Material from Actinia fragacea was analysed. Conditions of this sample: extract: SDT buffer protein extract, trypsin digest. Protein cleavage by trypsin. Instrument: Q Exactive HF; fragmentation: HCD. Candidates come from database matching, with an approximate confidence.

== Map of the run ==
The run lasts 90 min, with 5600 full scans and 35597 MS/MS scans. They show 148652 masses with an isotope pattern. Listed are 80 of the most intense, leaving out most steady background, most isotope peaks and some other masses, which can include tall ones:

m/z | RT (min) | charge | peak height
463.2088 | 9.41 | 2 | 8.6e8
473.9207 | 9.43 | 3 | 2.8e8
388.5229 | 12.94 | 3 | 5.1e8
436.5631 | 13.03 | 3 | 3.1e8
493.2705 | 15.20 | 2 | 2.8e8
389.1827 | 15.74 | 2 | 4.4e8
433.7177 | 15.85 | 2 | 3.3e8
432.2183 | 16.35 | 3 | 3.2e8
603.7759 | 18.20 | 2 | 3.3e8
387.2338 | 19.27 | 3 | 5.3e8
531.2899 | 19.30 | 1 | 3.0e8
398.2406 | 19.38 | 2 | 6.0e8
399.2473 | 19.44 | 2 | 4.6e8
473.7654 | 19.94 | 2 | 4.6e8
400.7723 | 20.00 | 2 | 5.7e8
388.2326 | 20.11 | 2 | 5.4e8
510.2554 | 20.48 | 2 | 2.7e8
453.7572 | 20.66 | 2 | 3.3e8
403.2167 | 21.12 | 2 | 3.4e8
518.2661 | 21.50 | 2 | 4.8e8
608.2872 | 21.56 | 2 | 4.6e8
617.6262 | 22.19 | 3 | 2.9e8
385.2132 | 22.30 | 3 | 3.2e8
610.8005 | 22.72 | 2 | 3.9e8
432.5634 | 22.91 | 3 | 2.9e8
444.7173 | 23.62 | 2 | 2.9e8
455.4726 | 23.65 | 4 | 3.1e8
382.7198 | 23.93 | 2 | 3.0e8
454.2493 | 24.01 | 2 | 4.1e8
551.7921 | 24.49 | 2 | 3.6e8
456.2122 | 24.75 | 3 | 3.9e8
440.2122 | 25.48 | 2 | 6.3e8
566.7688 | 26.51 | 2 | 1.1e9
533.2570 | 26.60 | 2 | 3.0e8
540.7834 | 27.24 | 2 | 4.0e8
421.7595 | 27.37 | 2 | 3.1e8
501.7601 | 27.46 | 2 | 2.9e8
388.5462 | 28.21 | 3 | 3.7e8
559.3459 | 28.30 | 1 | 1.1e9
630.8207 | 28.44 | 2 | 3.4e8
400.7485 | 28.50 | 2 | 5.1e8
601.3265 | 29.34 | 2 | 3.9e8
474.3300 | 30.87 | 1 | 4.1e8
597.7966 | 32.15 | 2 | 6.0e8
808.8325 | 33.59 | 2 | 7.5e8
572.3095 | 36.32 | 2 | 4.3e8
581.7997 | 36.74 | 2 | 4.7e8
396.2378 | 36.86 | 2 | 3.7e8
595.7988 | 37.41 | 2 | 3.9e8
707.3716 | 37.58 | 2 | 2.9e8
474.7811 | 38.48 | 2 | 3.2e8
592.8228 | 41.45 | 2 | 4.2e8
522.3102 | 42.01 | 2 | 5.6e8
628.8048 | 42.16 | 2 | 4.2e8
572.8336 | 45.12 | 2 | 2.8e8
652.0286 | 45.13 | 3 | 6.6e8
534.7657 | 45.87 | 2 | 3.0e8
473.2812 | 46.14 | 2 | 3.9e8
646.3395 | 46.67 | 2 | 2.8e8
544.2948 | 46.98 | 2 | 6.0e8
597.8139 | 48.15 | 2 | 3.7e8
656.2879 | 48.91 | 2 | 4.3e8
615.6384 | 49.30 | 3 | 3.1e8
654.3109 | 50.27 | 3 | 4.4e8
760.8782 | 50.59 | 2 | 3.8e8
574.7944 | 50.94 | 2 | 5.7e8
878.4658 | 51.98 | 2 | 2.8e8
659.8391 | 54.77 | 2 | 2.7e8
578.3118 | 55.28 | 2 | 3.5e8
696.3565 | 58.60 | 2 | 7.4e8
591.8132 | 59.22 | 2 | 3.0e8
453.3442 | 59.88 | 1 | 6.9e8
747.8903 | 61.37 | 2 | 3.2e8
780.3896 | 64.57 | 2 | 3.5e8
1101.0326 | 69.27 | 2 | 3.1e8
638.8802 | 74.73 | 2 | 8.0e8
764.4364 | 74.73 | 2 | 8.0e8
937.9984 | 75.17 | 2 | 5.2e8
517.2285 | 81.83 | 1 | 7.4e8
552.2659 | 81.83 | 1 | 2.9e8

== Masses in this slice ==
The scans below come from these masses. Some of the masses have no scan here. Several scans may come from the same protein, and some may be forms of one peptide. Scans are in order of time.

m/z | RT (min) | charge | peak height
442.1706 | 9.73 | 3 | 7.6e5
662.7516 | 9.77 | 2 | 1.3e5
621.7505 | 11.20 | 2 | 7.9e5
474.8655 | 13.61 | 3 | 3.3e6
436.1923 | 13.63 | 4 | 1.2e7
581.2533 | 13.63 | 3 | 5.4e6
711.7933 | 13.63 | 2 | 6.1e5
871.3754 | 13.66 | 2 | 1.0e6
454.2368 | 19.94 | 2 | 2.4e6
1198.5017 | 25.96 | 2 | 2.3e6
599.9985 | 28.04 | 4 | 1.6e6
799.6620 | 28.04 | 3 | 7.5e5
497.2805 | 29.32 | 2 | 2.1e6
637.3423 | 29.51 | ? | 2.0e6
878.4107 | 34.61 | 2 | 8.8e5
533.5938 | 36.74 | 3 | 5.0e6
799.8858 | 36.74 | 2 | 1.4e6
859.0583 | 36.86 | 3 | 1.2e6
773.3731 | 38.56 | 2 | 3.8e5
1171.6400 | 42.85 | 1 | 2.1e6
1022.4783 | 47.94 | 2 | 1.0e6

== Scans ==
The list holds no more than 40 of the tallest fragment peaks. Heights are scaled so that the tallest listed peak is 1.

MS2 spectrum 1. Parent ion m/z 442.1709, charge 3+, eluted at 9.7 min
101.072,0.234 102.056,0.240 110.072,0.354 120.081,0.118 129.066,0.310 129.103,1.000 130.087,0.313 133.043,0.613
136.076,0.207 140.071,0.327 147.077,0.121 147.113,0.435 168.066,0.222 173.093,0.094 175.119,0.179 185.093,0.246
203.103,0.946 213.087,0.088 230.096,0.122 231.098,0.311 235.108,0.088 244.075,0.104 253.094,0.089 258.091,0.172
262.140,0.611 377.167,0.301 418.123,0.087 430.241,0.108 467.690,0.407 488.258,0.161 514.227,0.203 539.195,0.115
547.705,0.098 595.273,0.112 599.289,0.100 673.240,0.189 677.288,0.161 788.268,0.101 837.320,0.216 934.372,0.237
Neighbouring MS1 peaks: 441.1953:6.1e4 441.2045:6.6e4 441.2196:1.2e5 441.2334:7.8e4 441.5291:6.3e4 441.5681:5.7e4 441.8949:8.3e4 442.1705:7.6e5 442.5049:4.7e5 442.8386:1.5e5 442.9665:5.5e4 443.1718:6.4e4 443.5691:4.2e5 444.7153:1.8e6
Peptide candidates:
* TEC[Carbamidomethyl]PC[Carbamidomethyl]YHN[Deamidated]DK	confident
Source protein: Mucin-5AC-like (LOC116293413, A0A6P8HLS4, Actinia tenebrosa)
Labelled peaks:
102.056: imm E
110.072: imm H
129.103: y1-18
130.087: y1-17
133.043: imm C(cam)
136.076: imm Y
147.113: y1
203.103: a2
213.087: b2-18
230.096: int. C[Carbamidomethyl]P-28
231.098: b2
253.094: int. HN[Deamidated]
258.091: int. C[Carbamidomethyl]P
262.140: y2
377.167: y3
418.123: int. C[Carbamidomethyl]PC[Carbamidomethyl]
467.690: y7(2+)
514.227: y4
539.195: y8-17(2+)
547.705: y8(2+)
673.240: int. PC[Carbamidomethyl]YHN[Deamidated]
677.288: y5
788.268: int. PC[Carbamidomethyl]YHN[Deamidated]D
837.320: y6
934.372: y7

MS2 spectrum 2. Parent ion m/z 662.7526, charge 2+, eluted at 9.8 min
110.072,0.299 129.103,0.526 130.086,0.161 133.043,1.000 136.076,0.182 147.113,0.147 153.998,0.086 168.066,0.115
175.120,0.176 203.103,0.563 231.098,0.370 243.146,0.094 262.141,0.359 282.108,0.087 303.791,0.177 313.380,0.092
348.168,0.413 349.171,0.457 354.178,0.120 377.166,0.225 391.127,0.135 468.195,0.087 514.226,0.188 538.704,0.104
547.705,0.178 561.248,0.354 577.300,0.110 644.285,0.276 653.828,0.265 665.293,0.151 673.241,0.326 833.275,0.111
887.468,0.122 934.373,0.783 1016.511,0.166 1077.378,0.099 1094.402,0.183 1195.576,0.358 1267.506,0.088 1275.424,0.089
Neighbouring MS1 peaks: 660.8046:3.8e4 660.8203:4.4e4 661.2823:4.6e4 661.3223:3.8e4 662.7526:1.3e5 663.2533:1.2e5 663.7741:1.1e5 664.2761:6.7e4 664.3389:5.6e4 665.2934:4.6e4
The same neutral mass as scan 1, in a different charge state and at about the same time. Recurring here: scan 1's b2, y1, y2, y3, y4, y7 and y8(2+).
Peptide candidates:
* TEC[Carbamidomethyl]PC[Carbamidomethyl]YHN[Deamidated]DK	confident
Source protein: Mucin-5AC-like (LOC116293413, A0A6P8HLS4, Actinia tenebrosa)
Labelled peaks:
110.072: imm H
129.103: y1-18
130.086: y1-17
133.043: imm C(cam)
136.076: imm Y
147.113: y1
203.103: a2
231.098: b2
262.141: y2
377.166: y3
391.127: b3
514.226: y4
538.704: y8-18(2+)
547.705: y8(2+)
673.241: int. PC[Carbamidomethyl]YHN[Deamidated]
934.373: y7
1077.378: y8-17
1094.402: y8

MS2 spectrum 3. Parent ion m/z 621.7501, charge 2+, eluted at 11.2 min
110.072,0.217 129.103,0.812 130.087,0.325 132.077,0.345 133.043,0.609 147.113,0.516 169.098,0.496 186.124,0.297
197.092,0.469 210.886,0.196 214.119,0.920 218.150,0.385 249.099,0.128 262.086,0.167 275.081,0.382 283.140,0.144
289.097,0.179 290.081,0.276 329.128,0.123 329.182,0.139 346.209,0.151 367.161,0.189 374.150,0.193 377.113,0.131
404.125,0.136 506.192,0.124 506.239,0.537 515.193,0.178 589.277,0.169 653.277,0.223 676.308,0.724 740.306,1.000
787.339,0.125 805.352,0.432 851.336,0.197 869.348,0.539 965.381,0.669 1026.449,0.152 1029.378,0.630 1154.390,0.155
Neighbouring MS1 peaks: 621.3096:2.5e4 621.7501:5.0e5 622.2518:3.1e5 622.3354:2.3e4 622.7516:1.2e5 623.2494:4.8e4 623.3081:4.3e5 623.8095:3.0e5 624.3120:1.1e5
Peptide candidates:
* VNC[Carbamidomethyl]ESM[Oxidation]C[Carbamidomethyl]QAK	confident
Source protein: Mucin-5AC-like (LOC116293413, A0A6P8HLS4, Actinia tenebrosa)
Labelled peaks:
129.103: y1-18
130.087: y1-17
133.043: imm C(cam)
147.113: y1
186.124: a2
197.092: b2-17
214.119: b2
218.150: y2
262.086: int. C[Carbamidomethyl]E-28
275.081: int. NC[Carbamidomethyl]
289.097: int. C[Carbamidomethyl]Q
290.081: int. C[Carbamidomethyl]E
329.182: y3-17
346.209: y3
374.150: b3
377.113: int. C[Carbamidomethyl]ES
404.125: int. NC[Carbamidomethyl]E
506.192: y8-18(2+)
506.239: y4
515.193: y8(2+)
589.277: y5-64
653.277: y5
676.308: y6-64
740.306: y6
805.352: y7-64
851.336: y7-18
869.348: y7
965.381: y8-64
1029.378: y8

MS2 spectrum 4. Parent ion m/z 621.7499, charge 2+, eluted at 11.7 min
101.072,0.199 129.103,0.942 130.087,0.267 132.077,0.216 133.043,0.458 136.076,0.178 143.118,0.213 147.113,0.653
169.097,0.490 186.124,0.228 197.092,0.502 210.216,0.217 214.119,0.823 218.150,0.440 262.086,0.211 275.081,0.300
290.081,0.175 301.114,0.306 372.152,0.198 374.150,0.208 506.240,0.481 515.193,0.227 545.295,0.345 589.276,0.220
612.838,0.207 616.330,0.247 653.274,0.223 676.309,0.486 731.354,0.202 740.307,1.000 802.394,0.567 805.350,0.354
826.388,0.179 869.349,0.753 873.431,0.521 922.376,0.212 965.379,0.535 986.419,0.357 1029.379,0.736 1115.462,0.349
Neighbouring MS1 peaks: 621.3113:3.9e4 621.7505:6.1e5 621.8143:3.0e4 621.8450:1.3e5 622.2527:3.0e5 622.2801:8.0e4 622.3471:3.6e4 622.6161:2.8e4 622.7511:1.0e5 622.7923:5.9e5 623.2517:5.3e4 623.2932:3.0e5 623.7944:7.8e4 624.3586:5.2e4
Same precursor as scan 3. Recurring here: scan 3's y1, y2, y4, y5, y6, y7, y8 and y8(2+).
Peptide candidates:
* VNC[Carbamidomethyl]ESM[Oxidation]C[Carbamidomethyl]QAK	confident
Source protein: Mucin-5AC-like (LOC116293413, A0A6P8HLS4, Actinia tenebrosa)
Labelled peaks:
101.072: imm Q
129.103: y1-18
130.087: y1-17
133.043: imm C(cam)
147.113: y1
186.124: a2
197.092: b2-17
214.119: b2
218.150: y2
262.086: int. C[Carbamidomethyl]E-28
275.081: int. NC[Carbamidomethyl]
290.081: int. C[Carbamidomethyl]E
374.150: b3
506.240: y4
515.193: y8(2+)
589.276: y5-64
653.274: y5
676.309: y6-64
740.307: y6
805.350: y7-64
869.349: y7
965.379: y8-64
1029.379: y8

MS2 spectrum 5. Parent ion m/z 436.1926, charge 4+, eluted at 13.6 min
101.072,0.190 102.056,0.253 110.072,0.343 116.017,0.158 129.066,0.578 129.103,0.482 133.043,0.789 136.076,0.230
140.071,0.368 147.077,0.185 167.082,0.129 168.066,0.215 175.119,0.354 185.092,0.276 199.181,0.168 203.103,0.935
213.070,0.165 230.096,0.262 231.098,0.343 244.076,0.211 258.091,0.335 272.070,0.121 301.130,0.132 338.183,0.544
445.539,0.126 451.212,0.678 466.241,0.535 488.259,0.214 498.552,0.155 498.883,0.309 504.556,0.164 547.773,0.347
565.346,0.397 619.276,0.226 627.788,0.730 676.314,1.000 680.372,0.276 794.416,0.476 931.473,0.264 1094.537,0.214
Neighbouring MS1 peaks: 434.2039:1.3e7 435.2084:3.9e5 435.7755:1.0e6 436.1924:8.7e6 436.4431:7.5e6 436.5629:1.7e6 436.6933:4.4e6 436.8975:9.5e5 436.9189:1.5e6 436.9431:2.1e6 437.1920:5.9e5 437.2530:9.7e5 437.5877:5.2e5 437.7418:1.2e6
Against scan 1, the neutral mass is about 417.25 Da heavier. Recurring here: that scan's b2. Moved by the same mass, divided by the ion's charge: that scan's y3 to 794.416 (y6 here), y4 to 931.473 (y7 here), y5 to 1094.537 (y8 here), y7(2+) to 676.314 (y10(2+) here).
Peptide candidates:
* TEC[Carbamidomethyl]PC[Carbamidomethyl]YHNDKVYR	confident
Source protein: Mucin-5AC-like (LOC116293413, A0A6P8HLS4, Actinia tenebrosa)
Labelled peaks:
102.056: imm E
110.072: imm H
133.043: imm C(cam)
136.076: imm Y
175.119: y1
203.103: a2
230.096: int. C[Carbamidomethyl]P-28
231.098: b2
258.091: int. C[Carbamidomethyl]P
301.130: int. YH
338.183: y2
451.212: y10(3+)
466.241: y7(2+)
504.556: y11(3+)
547.773: y8(2+)
565.346: y4
619.276: y9-17(2+)
627.788: y9(2+)
676.314: y10(2+)
680.372: y5
794.416: y6
931.473: y7
1094.537: y8

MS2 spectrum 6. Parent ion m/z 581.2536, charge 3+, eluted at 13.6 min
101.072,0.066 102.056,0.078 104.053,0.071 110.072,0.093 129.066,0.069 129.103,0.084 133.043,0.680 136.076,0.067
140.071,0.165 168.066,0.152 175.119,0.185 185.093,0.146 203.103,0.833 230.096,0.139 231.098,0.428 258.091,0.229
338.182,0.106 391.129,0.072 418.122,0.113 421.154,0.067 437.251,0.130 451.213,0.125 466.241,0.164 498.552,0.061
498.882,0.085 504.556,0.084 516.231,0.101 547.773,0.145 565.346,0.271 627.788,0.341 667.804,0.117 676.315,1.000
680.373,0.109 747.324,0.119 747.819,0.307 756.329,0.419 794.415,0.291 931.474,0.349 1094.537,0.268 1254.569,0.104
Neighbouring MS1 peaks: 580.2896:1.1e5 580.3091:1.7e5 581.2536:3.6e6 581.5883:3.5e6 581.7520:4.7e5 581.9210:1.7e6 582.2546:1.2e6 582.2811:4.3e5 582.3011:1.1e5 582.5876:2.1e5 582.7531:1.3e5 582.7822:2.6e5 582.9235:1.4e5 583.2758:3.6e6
Same neutral mass as scan 5, in a different charge state and at about the same time. The peaks in common include scan 5's y7, y7(2+), y8, y8(2+), y9(2+), y10(2+), y10(3+) and y11(3+).
Peptide candidates:
* TEC[Carbamidomethyl]PC[Carbamidomethyl]YHNDKVYR	confident
Source protein: Mucin-5AC-like (LOC116293413, A0A6P8HLS4, Actinia tenebrosa)
Labelled peaks:
102.056: imm E
110.072: imm H
133.043: imm C(cam)
136.076: imm Y
175.119: y1
203.103: a2
230.096: int. C[Carbamidomethyl]P-28
231.098: b2
258.091: int. C[Carbamidomethyl]P
338.182: y2
391.129: b3
418.122: int. C[Carbamidomethyl]PC[Carbamidomethyl]
421.154: int. PC[Carbamidomethyl]Y
437.251: y3
451.213: y10(3+)
466.241: y7(2+)
504.556: y11(3+)
547.773: y8(2+)
565.346: y4
627.788: y9(2+)
667.804: y10-17(2+)
676.315: y10(2+)
680.373: y5
747.324: y11-18(2+)
747.819: y11-17(2+)
756.329: y11(2+)
794.415: y6
931.474: y7
1094.537: y8
1254.569: y9

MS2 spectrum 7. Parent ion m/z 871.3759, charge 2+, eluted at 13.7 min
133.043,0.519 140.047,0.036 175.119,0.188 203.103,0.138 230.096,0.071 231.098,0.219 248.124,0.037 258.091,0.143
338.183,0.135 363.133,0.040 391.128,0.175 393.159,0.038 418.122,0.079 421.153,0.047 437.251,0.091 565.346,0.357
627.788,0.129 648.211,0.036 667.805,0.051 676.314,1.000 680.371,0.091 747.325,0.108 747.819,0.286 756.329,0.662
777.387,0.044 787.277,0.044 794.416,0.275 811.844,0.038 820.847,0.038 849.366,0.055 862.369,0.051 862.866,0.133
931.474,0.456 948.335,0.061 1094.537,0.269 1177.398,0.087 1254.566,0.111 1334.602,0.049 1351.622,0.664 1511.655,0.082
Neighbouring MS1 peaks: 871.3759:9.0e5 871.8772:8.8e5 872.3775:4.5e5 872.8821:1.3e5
The same neutral mass as scan 6, in a different charge state and at about the same time. The peaks in common include that scan's y5, y6, y7, y8, y9, y9(2+), y10(2+) and y11(2+).
Peptide candidates:
* TEC[Carbamidomethyl]PC[Carbamidomethyl]YHNDKVYR	confident
Source protein: Mucin-5AC-like (LOC116293413, A0A6P8HLS4, Actinia tenebrosa)
Labelled peaks:
133.043: imm C(cam)
175.119: y1
203.103: a2
230.096: int. C[Carbamidomethyl]P-28
231.098: b2
258.091: int. C[Carbamidomethyl]P
338.183: y2
363.133: a3
391.128: b3
418.122: int. C[Carbamidomethyl]PC[Carbamidomethyl]
421.153: int. PC[Carbamidomethyl]Y
437.251: y3
565.346: y4
627.788: y9(2+)
648.211: b5
667.805: y10-17(2+)
676.314: y10(2+)
680.371: y5
747.325: y11-18(2+)
747.819: y11-17(2+)
756.329: y11(2+)
777.387: y6-17
787.277: int. PC[Carbamidomethyl]YHND
794.416: y6
811.844: y12-18(2+)
820.847: y12(2+)
862.369: parent-18(2+)
862.866: parent-17(2+)
931.474: y7
948.335: b7
1094.537: y8
1177.398: b9
1254.566: y9
1334.602: y10-17
1351.622: y10
1511.655: y11

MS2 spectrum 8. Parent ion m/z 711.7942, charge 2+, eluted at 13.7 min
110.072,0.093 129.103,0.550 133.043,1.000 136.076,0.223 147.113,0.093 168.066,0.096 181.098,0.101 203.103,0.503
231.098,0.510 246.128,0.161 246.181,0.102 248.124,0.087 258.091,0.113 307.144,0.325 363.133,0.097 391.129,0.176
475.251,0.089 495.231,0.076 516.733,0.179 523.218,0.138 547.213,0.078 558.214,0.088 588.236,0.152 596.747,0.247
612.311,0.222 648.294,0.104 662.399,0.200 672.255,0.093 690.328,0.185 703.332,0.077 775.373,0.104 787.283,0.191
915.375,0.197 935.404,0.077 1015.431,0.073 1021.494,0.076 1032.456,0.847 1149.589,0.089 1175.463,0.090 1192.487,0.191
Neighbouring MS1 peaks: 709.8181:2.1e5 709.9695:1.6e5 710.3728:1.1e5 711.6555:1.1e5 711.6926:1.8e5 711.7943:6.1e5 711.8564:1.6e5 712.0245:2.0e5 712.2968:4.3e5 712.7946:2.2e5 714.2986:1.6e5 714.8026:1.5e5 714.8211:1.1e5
Compared with scan 7, this peptide measures about 319.16 Da lighter. The two peak together, so the shorter may have broken off the longer in the ion source. Recurring here: that scan's b2 and b3. Shifted by that mass: that scan's y4 to 246.181 (y2 here), y6 to 475.251 (y4 here), y7 to 612.311 (y5 here), y8 to 775.373 (y6 here), y9 to 935.404 (y7 here).
Peptide candidates:
* TEC[Carbamidomethyl]PC[Carbamidomethyl]YHNDKV	confident
Source protein: Mucin-5AC-like (LOC116293413, A0A6P8HLS4, Actinia tenebrosa)
Labelled peaks:
110.072: imm H
133.043: imm C(cam)
136.076: imm Y
203.103: a2
231.098: b2
246.181: y2
258.091: int. C[Carbamidomethyl]P
363.133: a3
391.129: b3
475.251: y4
495.231: int. HNDK
516.733: y8(2+)
558.214: int. PC[Carbamidomethyl]YH
588.236: y9-17(2+)
596.747: y9(2+)
612.311: y5
672.255: int. PC[Carbamidomethyl]YHN
775.373: y6
787.283: int. PC[Carbamidomethyl]YHND
935.404: y7
1015.431: y8-17
1032.456: y8
1175.463: y9-17
1192.487: y9

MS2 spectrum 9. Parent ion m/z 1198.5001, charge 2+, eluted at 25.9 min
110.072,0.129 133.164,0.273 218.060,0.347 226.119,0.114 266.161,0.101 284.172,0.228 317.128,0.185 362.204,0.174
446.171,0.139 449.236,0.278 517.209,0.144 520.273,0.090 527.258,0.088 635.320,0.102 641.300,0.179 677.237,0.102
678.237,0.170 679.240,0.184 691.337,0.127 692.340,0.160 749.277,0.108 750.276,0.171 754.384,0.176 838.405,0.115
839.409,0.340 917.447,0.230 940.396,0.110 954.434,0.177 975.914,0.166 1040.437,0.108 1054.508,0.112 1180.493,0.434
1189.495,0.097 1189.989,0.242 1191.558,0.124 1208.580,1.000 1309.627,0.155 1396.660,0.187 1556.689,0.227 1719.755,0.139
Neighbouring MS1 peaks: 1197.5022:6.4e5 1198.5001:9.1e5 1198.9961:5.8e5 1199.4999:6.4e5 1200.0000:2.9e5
Peptide candidates:
* GC[Carbamidomethyl]VEAC[Carbamidomethyl]YC[Carbamidomethyl]STPGHYLNNEHK	confident
Source protein: Mucin-5AC-like (LOC116293413, A0A6P8HLS4, Actinia tenebrosa)
Labelled peaks:
110.072: imm H
218.060: b2
266.161: y2-18
284.172: y2
317.128: b3
446.171: b4
517.209: b5
527.258: y4
641.300: y5
677.237: b6
754.384: y6
917.447: y7
940.396: y15(2+)
975.914: y16(2+)
1040.437: y17(2+)
1054.508: y8
1189.495: parent-18(2+)
1189.989: parent-17(2+)
1191.558: y10-17
1208.580: y10
1309.627: y11
1396.660: y12
1556.689: y13
1719.755: y14

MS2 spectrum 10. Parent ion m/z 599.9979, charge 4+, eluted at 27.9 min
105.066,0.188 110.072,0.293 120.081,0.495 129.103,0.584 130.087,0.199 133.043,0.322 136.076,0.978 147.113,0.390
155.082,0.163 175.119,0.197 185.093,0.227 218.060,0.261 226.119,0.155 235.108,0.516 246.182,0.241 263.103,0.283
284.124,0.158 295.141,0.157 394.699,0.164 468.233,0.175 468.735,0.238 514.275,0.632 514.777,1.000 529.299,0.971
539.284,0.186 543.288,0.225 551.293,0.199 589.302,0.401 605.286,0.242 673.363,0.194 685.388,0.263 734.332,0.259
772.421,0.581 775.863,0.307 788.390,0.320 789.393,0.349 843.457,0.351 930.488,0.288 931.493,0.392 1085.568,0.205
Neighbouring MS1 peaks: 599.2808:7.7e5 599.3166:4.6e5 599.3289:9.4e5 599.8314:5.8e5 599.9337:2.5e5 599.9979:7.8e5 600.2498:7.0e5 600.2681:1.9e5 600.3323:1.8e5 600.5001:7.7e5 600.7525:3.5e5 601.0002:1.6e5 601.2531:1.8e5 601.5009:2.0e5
Peptide candidates:
* GC[Carbamidomethyl]VEAC[Carbamidomethyl]YC[Carbamidomethyl]STPGHYLNN[Deamidated]EHK	doubtful
* GC[Carbamidomethyl]VEAC[Carbamidomethyl]YC[Carbamidomethyl]STPGHYLN[Deamidated]NEHK	doubtful
Source protein: Mucin-5AC-like (LOC116293413, A0A6P8HLS4, Actinia tenebrosa), if the peptide is right
Labelled peaks under the best match:
110.072: imm H
129.103: y1-18
130.087: y1-17
133.043: imm C(cam)
136.076: imm Y
147.113: y1
218.060: b2
605.286: y10(2+)

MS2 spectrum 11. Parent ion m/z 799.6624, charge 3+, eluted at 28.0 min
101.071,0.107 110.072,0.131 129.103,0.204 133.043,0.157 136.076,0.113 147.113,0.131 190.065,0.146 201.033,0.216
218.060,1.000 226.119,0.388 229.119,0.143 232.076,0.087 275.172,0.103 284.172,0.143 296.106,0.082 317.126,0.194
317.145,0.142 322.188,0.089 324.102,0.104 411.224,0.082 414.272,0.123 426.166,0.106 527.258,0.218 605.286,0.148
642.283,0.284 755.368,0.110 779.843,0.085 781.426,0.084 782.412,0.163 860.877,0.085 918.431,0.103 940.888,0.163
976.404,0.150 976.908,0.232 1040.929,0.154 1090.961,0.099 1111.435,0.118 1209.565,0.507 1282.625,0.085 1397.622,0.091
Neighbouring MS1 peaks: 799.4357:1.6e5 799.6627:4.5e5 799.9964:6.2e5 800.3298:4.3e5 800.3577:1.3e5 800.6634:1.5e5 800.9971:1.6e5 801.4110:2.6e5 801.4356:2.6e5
Relative to scan 9, this peptide measures about 0.98 Da heavier. Recurring here: that scan's b2, b3, y2 and y4. Shifted by that mass, divided by the ion's charge: scan 9's y5 to 642.283, y6 to 755.368, y7 to 918.431, y10 to 1209.565, y15(2+) to 940.888.
Peptide candidates:
* GC[Carbamidomethyl]VEAC[Carbamidomethyl]YC[Carbamidomethyl]STPGHYLN[Deamidated]NEHK	fairly confident
Source protein: Mucin-5AC-like (LOC116293413, A0A6P8HLS4, Actinia tenebrosa)
Labelled peaks:
110.072: imm H
129.103: y1-18
133.043: imm C(cam)
136.076: imm Y
147.113: y1
190.065: a2
218.060: b2
229.119: int. VE
232.076: int. AC[Carbamidomethyl]
284.172: y2
296.106: int. C[Carbamidomethyl]Y-28
317.126: b3
324.102: int. C[Carbamidomethyl]Y
527.258: y4
605.286: y10(2+)
642.283: y5
755.368: y6
860.877: y14(2+)
918.431: y7
940.888: y15(2+)
976.404: y16(2+)
976.908: y16(2+) isotope
1040.929: y17(2+)
1209.565: y10

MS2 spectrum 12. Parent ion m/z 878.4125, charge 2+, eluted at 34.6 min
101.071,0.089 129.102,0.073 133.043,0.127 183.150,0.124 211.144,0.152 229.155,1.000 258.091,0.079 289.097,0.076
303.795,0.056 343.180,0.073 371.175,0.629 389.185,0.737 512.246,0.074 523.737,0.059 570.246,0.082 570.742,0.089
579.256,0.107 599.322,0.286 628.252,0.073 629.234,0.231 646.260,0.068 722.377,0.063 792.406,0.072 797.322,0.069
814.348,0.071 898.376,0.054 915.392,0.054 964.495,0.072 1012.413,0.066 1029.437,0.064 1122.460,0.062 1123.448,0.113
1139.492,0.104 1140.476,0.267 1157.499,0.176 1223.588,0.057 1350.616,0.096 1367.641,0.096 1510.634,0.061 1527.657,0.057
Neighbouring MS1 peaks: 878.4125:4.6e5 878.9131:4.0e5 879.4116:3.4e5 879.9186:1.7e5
Peptide candidates:
* QC[Carbamidomethyl]NKDPATNQPIC[Carbamidomethyl]PL	confident
Source protein: Mucin-5AC-like (LOC116293413, A0A6P8HLS4, Actinia tenebrosa)
Labelled peaks:
101.071: a1
133.043: imm C(cam)
211.144: y2-18
229.155: y2
258.091: int. C[Carbamidomethyl]P
289.097: b2
371.175: y3-18
389.185: y3
512.246: int. PATNQ
570.246: b10-18(2+)
570.742: b10-17(2+)
579.256: b10(2+)
599.322: y5
628.252: b5-18
629.234: b5-17
646.260: b5
797.322: b7-17
814.348: b7
898.376: b8-17
915.392: b8
1012.413: b9-17
1029.437: b9
1139.492: b10-18
1140.476: b10-17
1157.499: b10
1350.616: b12-17
1367.641: b12
1510.634: b13-17
1527.657: b13

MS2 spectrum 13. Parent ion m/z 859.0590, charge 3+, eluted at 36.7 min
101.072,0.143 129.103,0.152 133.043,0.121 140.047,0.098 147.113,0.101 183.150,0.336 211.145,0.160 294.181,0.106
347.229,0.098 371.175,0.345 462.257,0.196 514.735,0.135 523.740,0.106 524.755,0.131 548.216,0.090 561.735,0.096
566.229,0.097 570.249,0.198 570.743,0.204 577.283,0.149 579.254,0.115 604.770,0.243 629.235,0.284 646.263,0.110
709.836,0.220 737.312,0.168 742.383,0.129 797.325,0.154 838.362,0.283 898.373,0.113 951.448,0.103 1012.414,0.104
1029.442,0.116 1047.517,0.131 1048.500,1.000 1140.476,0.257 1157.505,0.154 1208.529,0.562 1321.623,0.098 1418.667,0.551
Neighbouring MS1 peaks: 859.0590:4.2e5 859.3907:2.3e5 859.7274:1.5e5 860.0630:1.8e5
Compared with scan 12, this peptide measures about 819.34 Da heavier. The peaks in common include scan 12's b5, b9, b10 and b10(2+). Shifted by that mass: scan 12's y2 to 1048.500 (y9 here), y3 to 1208.529 (y10 here), y5 to 1418.667 (y12 here).
Peptide candidates:
* QC[Carbamidomethyl]NKDPATNQPIC[Carbamidomethyl]PLTC[Carbamidomethyl]N[Deamidated]DLSK	confident
Source protein: Mucin-5AC-like (LOC116293413, A0A6P8HLS4, Actinia tenebrosa)
Labelled peaks:
101.072: a1
129.103: y1-18
133.043: imm C(cam)
147.113: y1
183.150: int. PI-28
211.145: int. PI
347.229: y3
371.175: int. PIC[Carbamidomethyl]
462.257: y4
524.755: y9(2+)
570.249: b10-18(2+)
570.743: b10-17(2+)
577.283: y5
579.254: b10(2+)
604.770: y10(2+)
629.235: b5-17
646.263: b5
709.836: y12(2+)
737.312: y6
797.325: b7-17
838.362: y7
898.373: b8-17
951.448: y8
1012.414: b9-17
1029.442: b9
1048.500: y9
1140.476: b10-17
1157.505: b10
1208.529: y10
1321.623: y11
1418.667: y12

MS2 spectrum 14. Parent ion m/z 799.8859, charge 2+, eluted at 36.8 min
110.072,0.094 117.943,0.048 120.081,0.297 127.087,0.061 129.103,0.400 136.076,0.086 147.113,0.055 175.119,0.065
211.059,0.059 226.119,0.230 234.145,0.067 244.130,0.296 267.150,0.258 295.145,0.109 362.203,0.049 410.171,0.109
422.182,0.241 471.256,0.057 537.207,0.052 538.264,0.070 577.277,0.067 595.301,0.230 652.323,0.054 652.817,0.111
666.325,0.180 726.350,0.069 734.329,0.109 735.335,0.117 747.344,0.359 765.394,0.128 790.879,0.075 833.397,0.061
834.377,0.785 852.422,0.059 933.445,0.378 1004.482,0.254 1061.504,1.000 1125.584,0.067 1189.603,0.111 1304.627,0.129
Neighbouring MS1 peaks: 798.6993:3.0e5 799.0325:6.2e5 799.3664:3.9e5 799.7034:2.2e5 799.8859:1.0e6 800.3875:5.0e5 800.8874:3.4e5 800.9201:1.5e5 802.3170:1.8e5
Peptide candidates:
* FFDKGAVSPIDC[Carbamidomethyl]SR	confident
Source protein: Mucin-5AC-like (LOC116293413, A0A6P8HLS4, Actinia tenebrosa)
Labelled peaks:
120.081: imm F
175.119: y1
244.130: int. DK
267.150: a2
295.145: b2
410.171: b3
422.182: y3
537.207: y4
538.264: b4
577.277: b5-18
595.301: y11(2+)
652.817: y12(2+)
666.325: b6
726.350: y13(2+)
747.344: y6
765.394: b7
790.879: parent-18(2+)
834.377: y7
852.422: b8
933.445: y8
1004.482: y9
1061.504: y10
1189.603: y11
1304.627: y12

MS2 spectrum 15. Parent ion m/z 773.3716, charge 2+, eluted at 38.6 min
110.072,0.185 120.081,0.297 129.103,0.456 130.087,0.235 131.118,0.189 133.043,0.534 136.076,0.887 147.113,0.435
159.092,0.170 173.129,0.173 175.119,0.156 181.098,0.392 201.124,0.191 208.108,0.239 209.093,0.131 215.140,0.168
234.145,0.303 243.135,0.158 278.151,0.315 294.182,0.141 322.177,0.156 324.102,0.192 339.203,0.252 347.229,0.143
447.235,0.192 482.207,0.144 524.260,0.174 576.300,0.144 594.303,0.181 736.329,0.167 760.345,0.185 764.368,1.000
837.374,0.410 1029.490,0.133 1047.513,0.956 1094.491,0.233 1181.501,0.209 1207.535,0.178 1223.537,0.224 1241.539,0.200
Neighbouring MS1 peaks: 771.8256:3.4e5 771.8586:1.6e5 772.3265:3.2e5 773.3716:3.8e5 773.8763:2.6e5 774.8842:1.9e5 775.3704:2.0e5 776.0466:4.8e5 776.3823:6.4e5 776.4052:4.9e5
Peptide candidates:
* QPIC[Carbamidomethyl]PLTC[Carbamidomethyl]NDLSK	confident
Source protein: Mucin-5AC-like (LOC116293413, A0A6P8HLS4, Actinia tenebrosa)
Labelled peaks:
129.103: y1-18
130.087: y1-17
133.043: imm C(cam)
147.113: y1
173.129: int. LS-28
201.124: int. LS
208.108: b2-18
209.093: b2-17
215.140: int. LT
234.145: y2
322.177: b3-17
339.203: b3
347.229: y3
482.207: b4-17
524.260: y9(2+)
576.300: y5
736.329: y6
764.368: parent-18(2+)
837.374: y7
1047.513: y9
1181.501: b10-18
1207.535: y10

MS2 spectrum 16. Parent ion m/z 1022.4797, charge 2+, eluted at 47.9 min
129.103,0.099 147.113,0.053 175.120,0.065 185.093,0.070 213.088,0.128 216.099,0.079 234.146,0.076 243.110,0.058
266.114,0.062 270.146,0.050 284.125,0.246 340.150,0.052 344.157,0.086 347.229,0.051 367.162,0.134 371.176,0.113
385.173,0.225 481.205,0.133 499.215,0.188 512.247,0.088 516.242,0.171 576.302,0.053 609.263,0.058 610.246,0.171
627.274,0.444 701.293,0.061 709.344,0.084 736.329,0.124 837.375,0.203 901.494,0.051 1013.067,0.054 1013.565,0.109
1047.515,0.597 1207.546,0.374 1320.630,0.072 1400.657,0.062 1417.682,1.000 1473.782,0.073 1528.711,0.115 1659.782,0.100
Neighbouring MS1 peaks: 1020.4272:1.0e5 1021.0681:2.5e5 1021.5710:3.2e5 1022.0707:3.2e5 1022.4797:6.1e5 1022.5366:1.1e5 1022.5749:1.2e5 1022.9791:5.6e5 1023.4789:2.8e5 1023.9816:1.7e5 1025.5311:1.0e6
Against scan 15, the neutral mass is about 498.22 Da heavier. The peaks in common include scan 15's y1, y2, y3, y5, y6, y7, y9 and y10.
Peptide candidates:
* DPATNQPIC[Carbamidomethyl]PLTC[Carbamidomethyl]NDLSK	confident
Source protein: Mucin-5AC-like (LOC116293413, A0A6P8HLS4, Actinia tenebrosa)
Labelled peaks:
129.103: y1-18
147.113: y1
185.093: a2
213.088: b2
216.099: int. TN
234.146: y2
243.110: int. NQ
266.114: b3-18
270.146: int. PAT
284.125: b3
344.157: int. TNQ
347.229: y3
367.162: b4-18
371.176: int. PIC[Carbamidomethyl]
385.173: b4
481.205: b5-18
499.215: b5
512.247: int. PATNQ
576.302: y5
609.263: b6-18
610.246: b6-17
627.274: b6
701.293: int. PLTC[Carbamidomethyl]ND
709.344: y12(2+)
736.329: y6
837.375: y7
1047.515: y9
1207.546: y10
1320.630: y11
1400.657: y12-17
1417.682: y12
1528.711: y13-17
1659.782: y14

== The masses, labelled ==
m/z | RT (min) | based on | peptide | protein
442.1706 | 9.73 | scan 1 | TEC[Carbamidomethyl]PC[Carbamidomethyl]YHN[Deamidated]DK | Mucin-5AC-like (A0A6P8HLS4)
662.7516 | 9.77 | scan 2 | TEC[Carbamidomethyl]PC[Carbamidomethyl]YHN[Deamidated]DK | Mucin-5AC-like (A0A6P8HLS4)
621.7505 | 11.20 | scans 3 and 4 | VNC[Carbamidomethyl]ESM[Oxidation]C[Carbamidomethyl]QAK | Mucin-5AC-like (A0A6P8HLS4)
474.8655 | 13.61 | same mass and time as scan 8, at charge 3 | TEC[Carbamidomethyl]PC[Carbamidomethyl]YHNDKV | Mucin-5AC-like (A0A6P8HLS4)
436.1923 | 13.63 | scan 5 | TEC[Carbamidomethyl]PC[Carbamidomethyl]YHNDKVYR | Mucin-5AC-like (A0A6P8HLS4)
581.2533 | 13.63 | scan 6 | TEC[Carbamidomethyl]PC[Carbamidomethyl]YHNDKVYR | Mucin-5AC-like (A0A6P8HLS4)
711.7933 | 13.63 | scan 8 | TEC[Carbamidomethyl]PC[Carbamidomethyl]YHNDKV | Mucin-5AC-like (A0A6P8HLS4)
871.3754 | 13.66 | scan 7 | TEC[Carbamidomethyl]PC[Carbamidomethyl]YHNDKVYR | Mucin-5AC-like (A0A6P8HLS4)
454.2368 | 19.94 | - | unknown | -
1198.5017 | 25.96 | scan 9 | GC[Carbamidomethyl]VEAC[Carbamidomethyl]YC[Carbamidomethyl]STPGHYLNNEHK | Mucin-5AC-like (A0A6P8HLS4)
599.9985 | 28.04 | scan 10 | GC[Carbamidomethyl]VEAC[Carbamidomethyl]YC[Carbamidomethyl]STPGHYLNN[Deamidated]EHK (only a guess) | Mucin-5AC-like (A0A6P8HLS4), if the peptide is right
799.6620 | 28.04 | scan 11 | GC[Carbamidomethyl]VEAC[Carbamidomethyl]YC[Carbamidomethyl]STPGHYLN[Deamidated]NEHK | Mucin-5AC-like (A0A6P8HLS4)
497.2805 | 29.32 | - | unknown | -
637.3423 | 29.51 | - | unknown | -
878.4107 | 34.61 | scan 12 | QC[Carbamidomethyl]NKDPATNQPIC[Carbamidomethyl]PL | Mucin-5AC-like (A0A6P8HLS4)
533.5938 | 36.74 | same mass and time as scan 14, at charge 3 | FFDKGAVSPIDC[Carbamidomethyl]SR | Mucin-5AC-like (A0A6P8HLS4)
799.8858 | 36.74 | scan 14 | FFDKGAVSPIDC[Carbamidomethyl]SR | Mucin-5AC-like (A0A6P8HLS4)
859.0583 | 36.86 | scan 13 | QC[Carbamidomethyl]NKDPATNQPIC[Carbamidomethyl]PLTC[Carbamidomethyl]N[Deamidated]DLSK | Mucin-5AC-like (A0A6P8HLS4)
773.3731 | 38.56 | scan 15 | QPIC[Carbamidomethyl]PLTC[Carbamidomethyl]NDLSK | Mucin-5AC-like (A0A6P8HLS4)
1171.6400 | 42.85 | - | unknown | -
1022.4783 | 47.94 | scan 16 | DPATNQPIC[Carbamidomethyl]PLTC[Carbamidomethyl]NDLSK | Mucin-5AC-like (A0A6P8HLS4)

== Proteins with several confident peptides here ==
- Scans 1, 2, 3, 4, 5, 6, 7, 8, 9, 11, 12, 13, 14, 15 and 16: 10 peptides of Mucin-5AC-like (LOC116293413, A0A6P8HLS4, Actinia tenebrosa). These scans cover residues 1206-1227, 1236-1255, 1260-1272, 1296-1305 and 1357-1370 of its 1848 residues. Scan 10 may belong here too.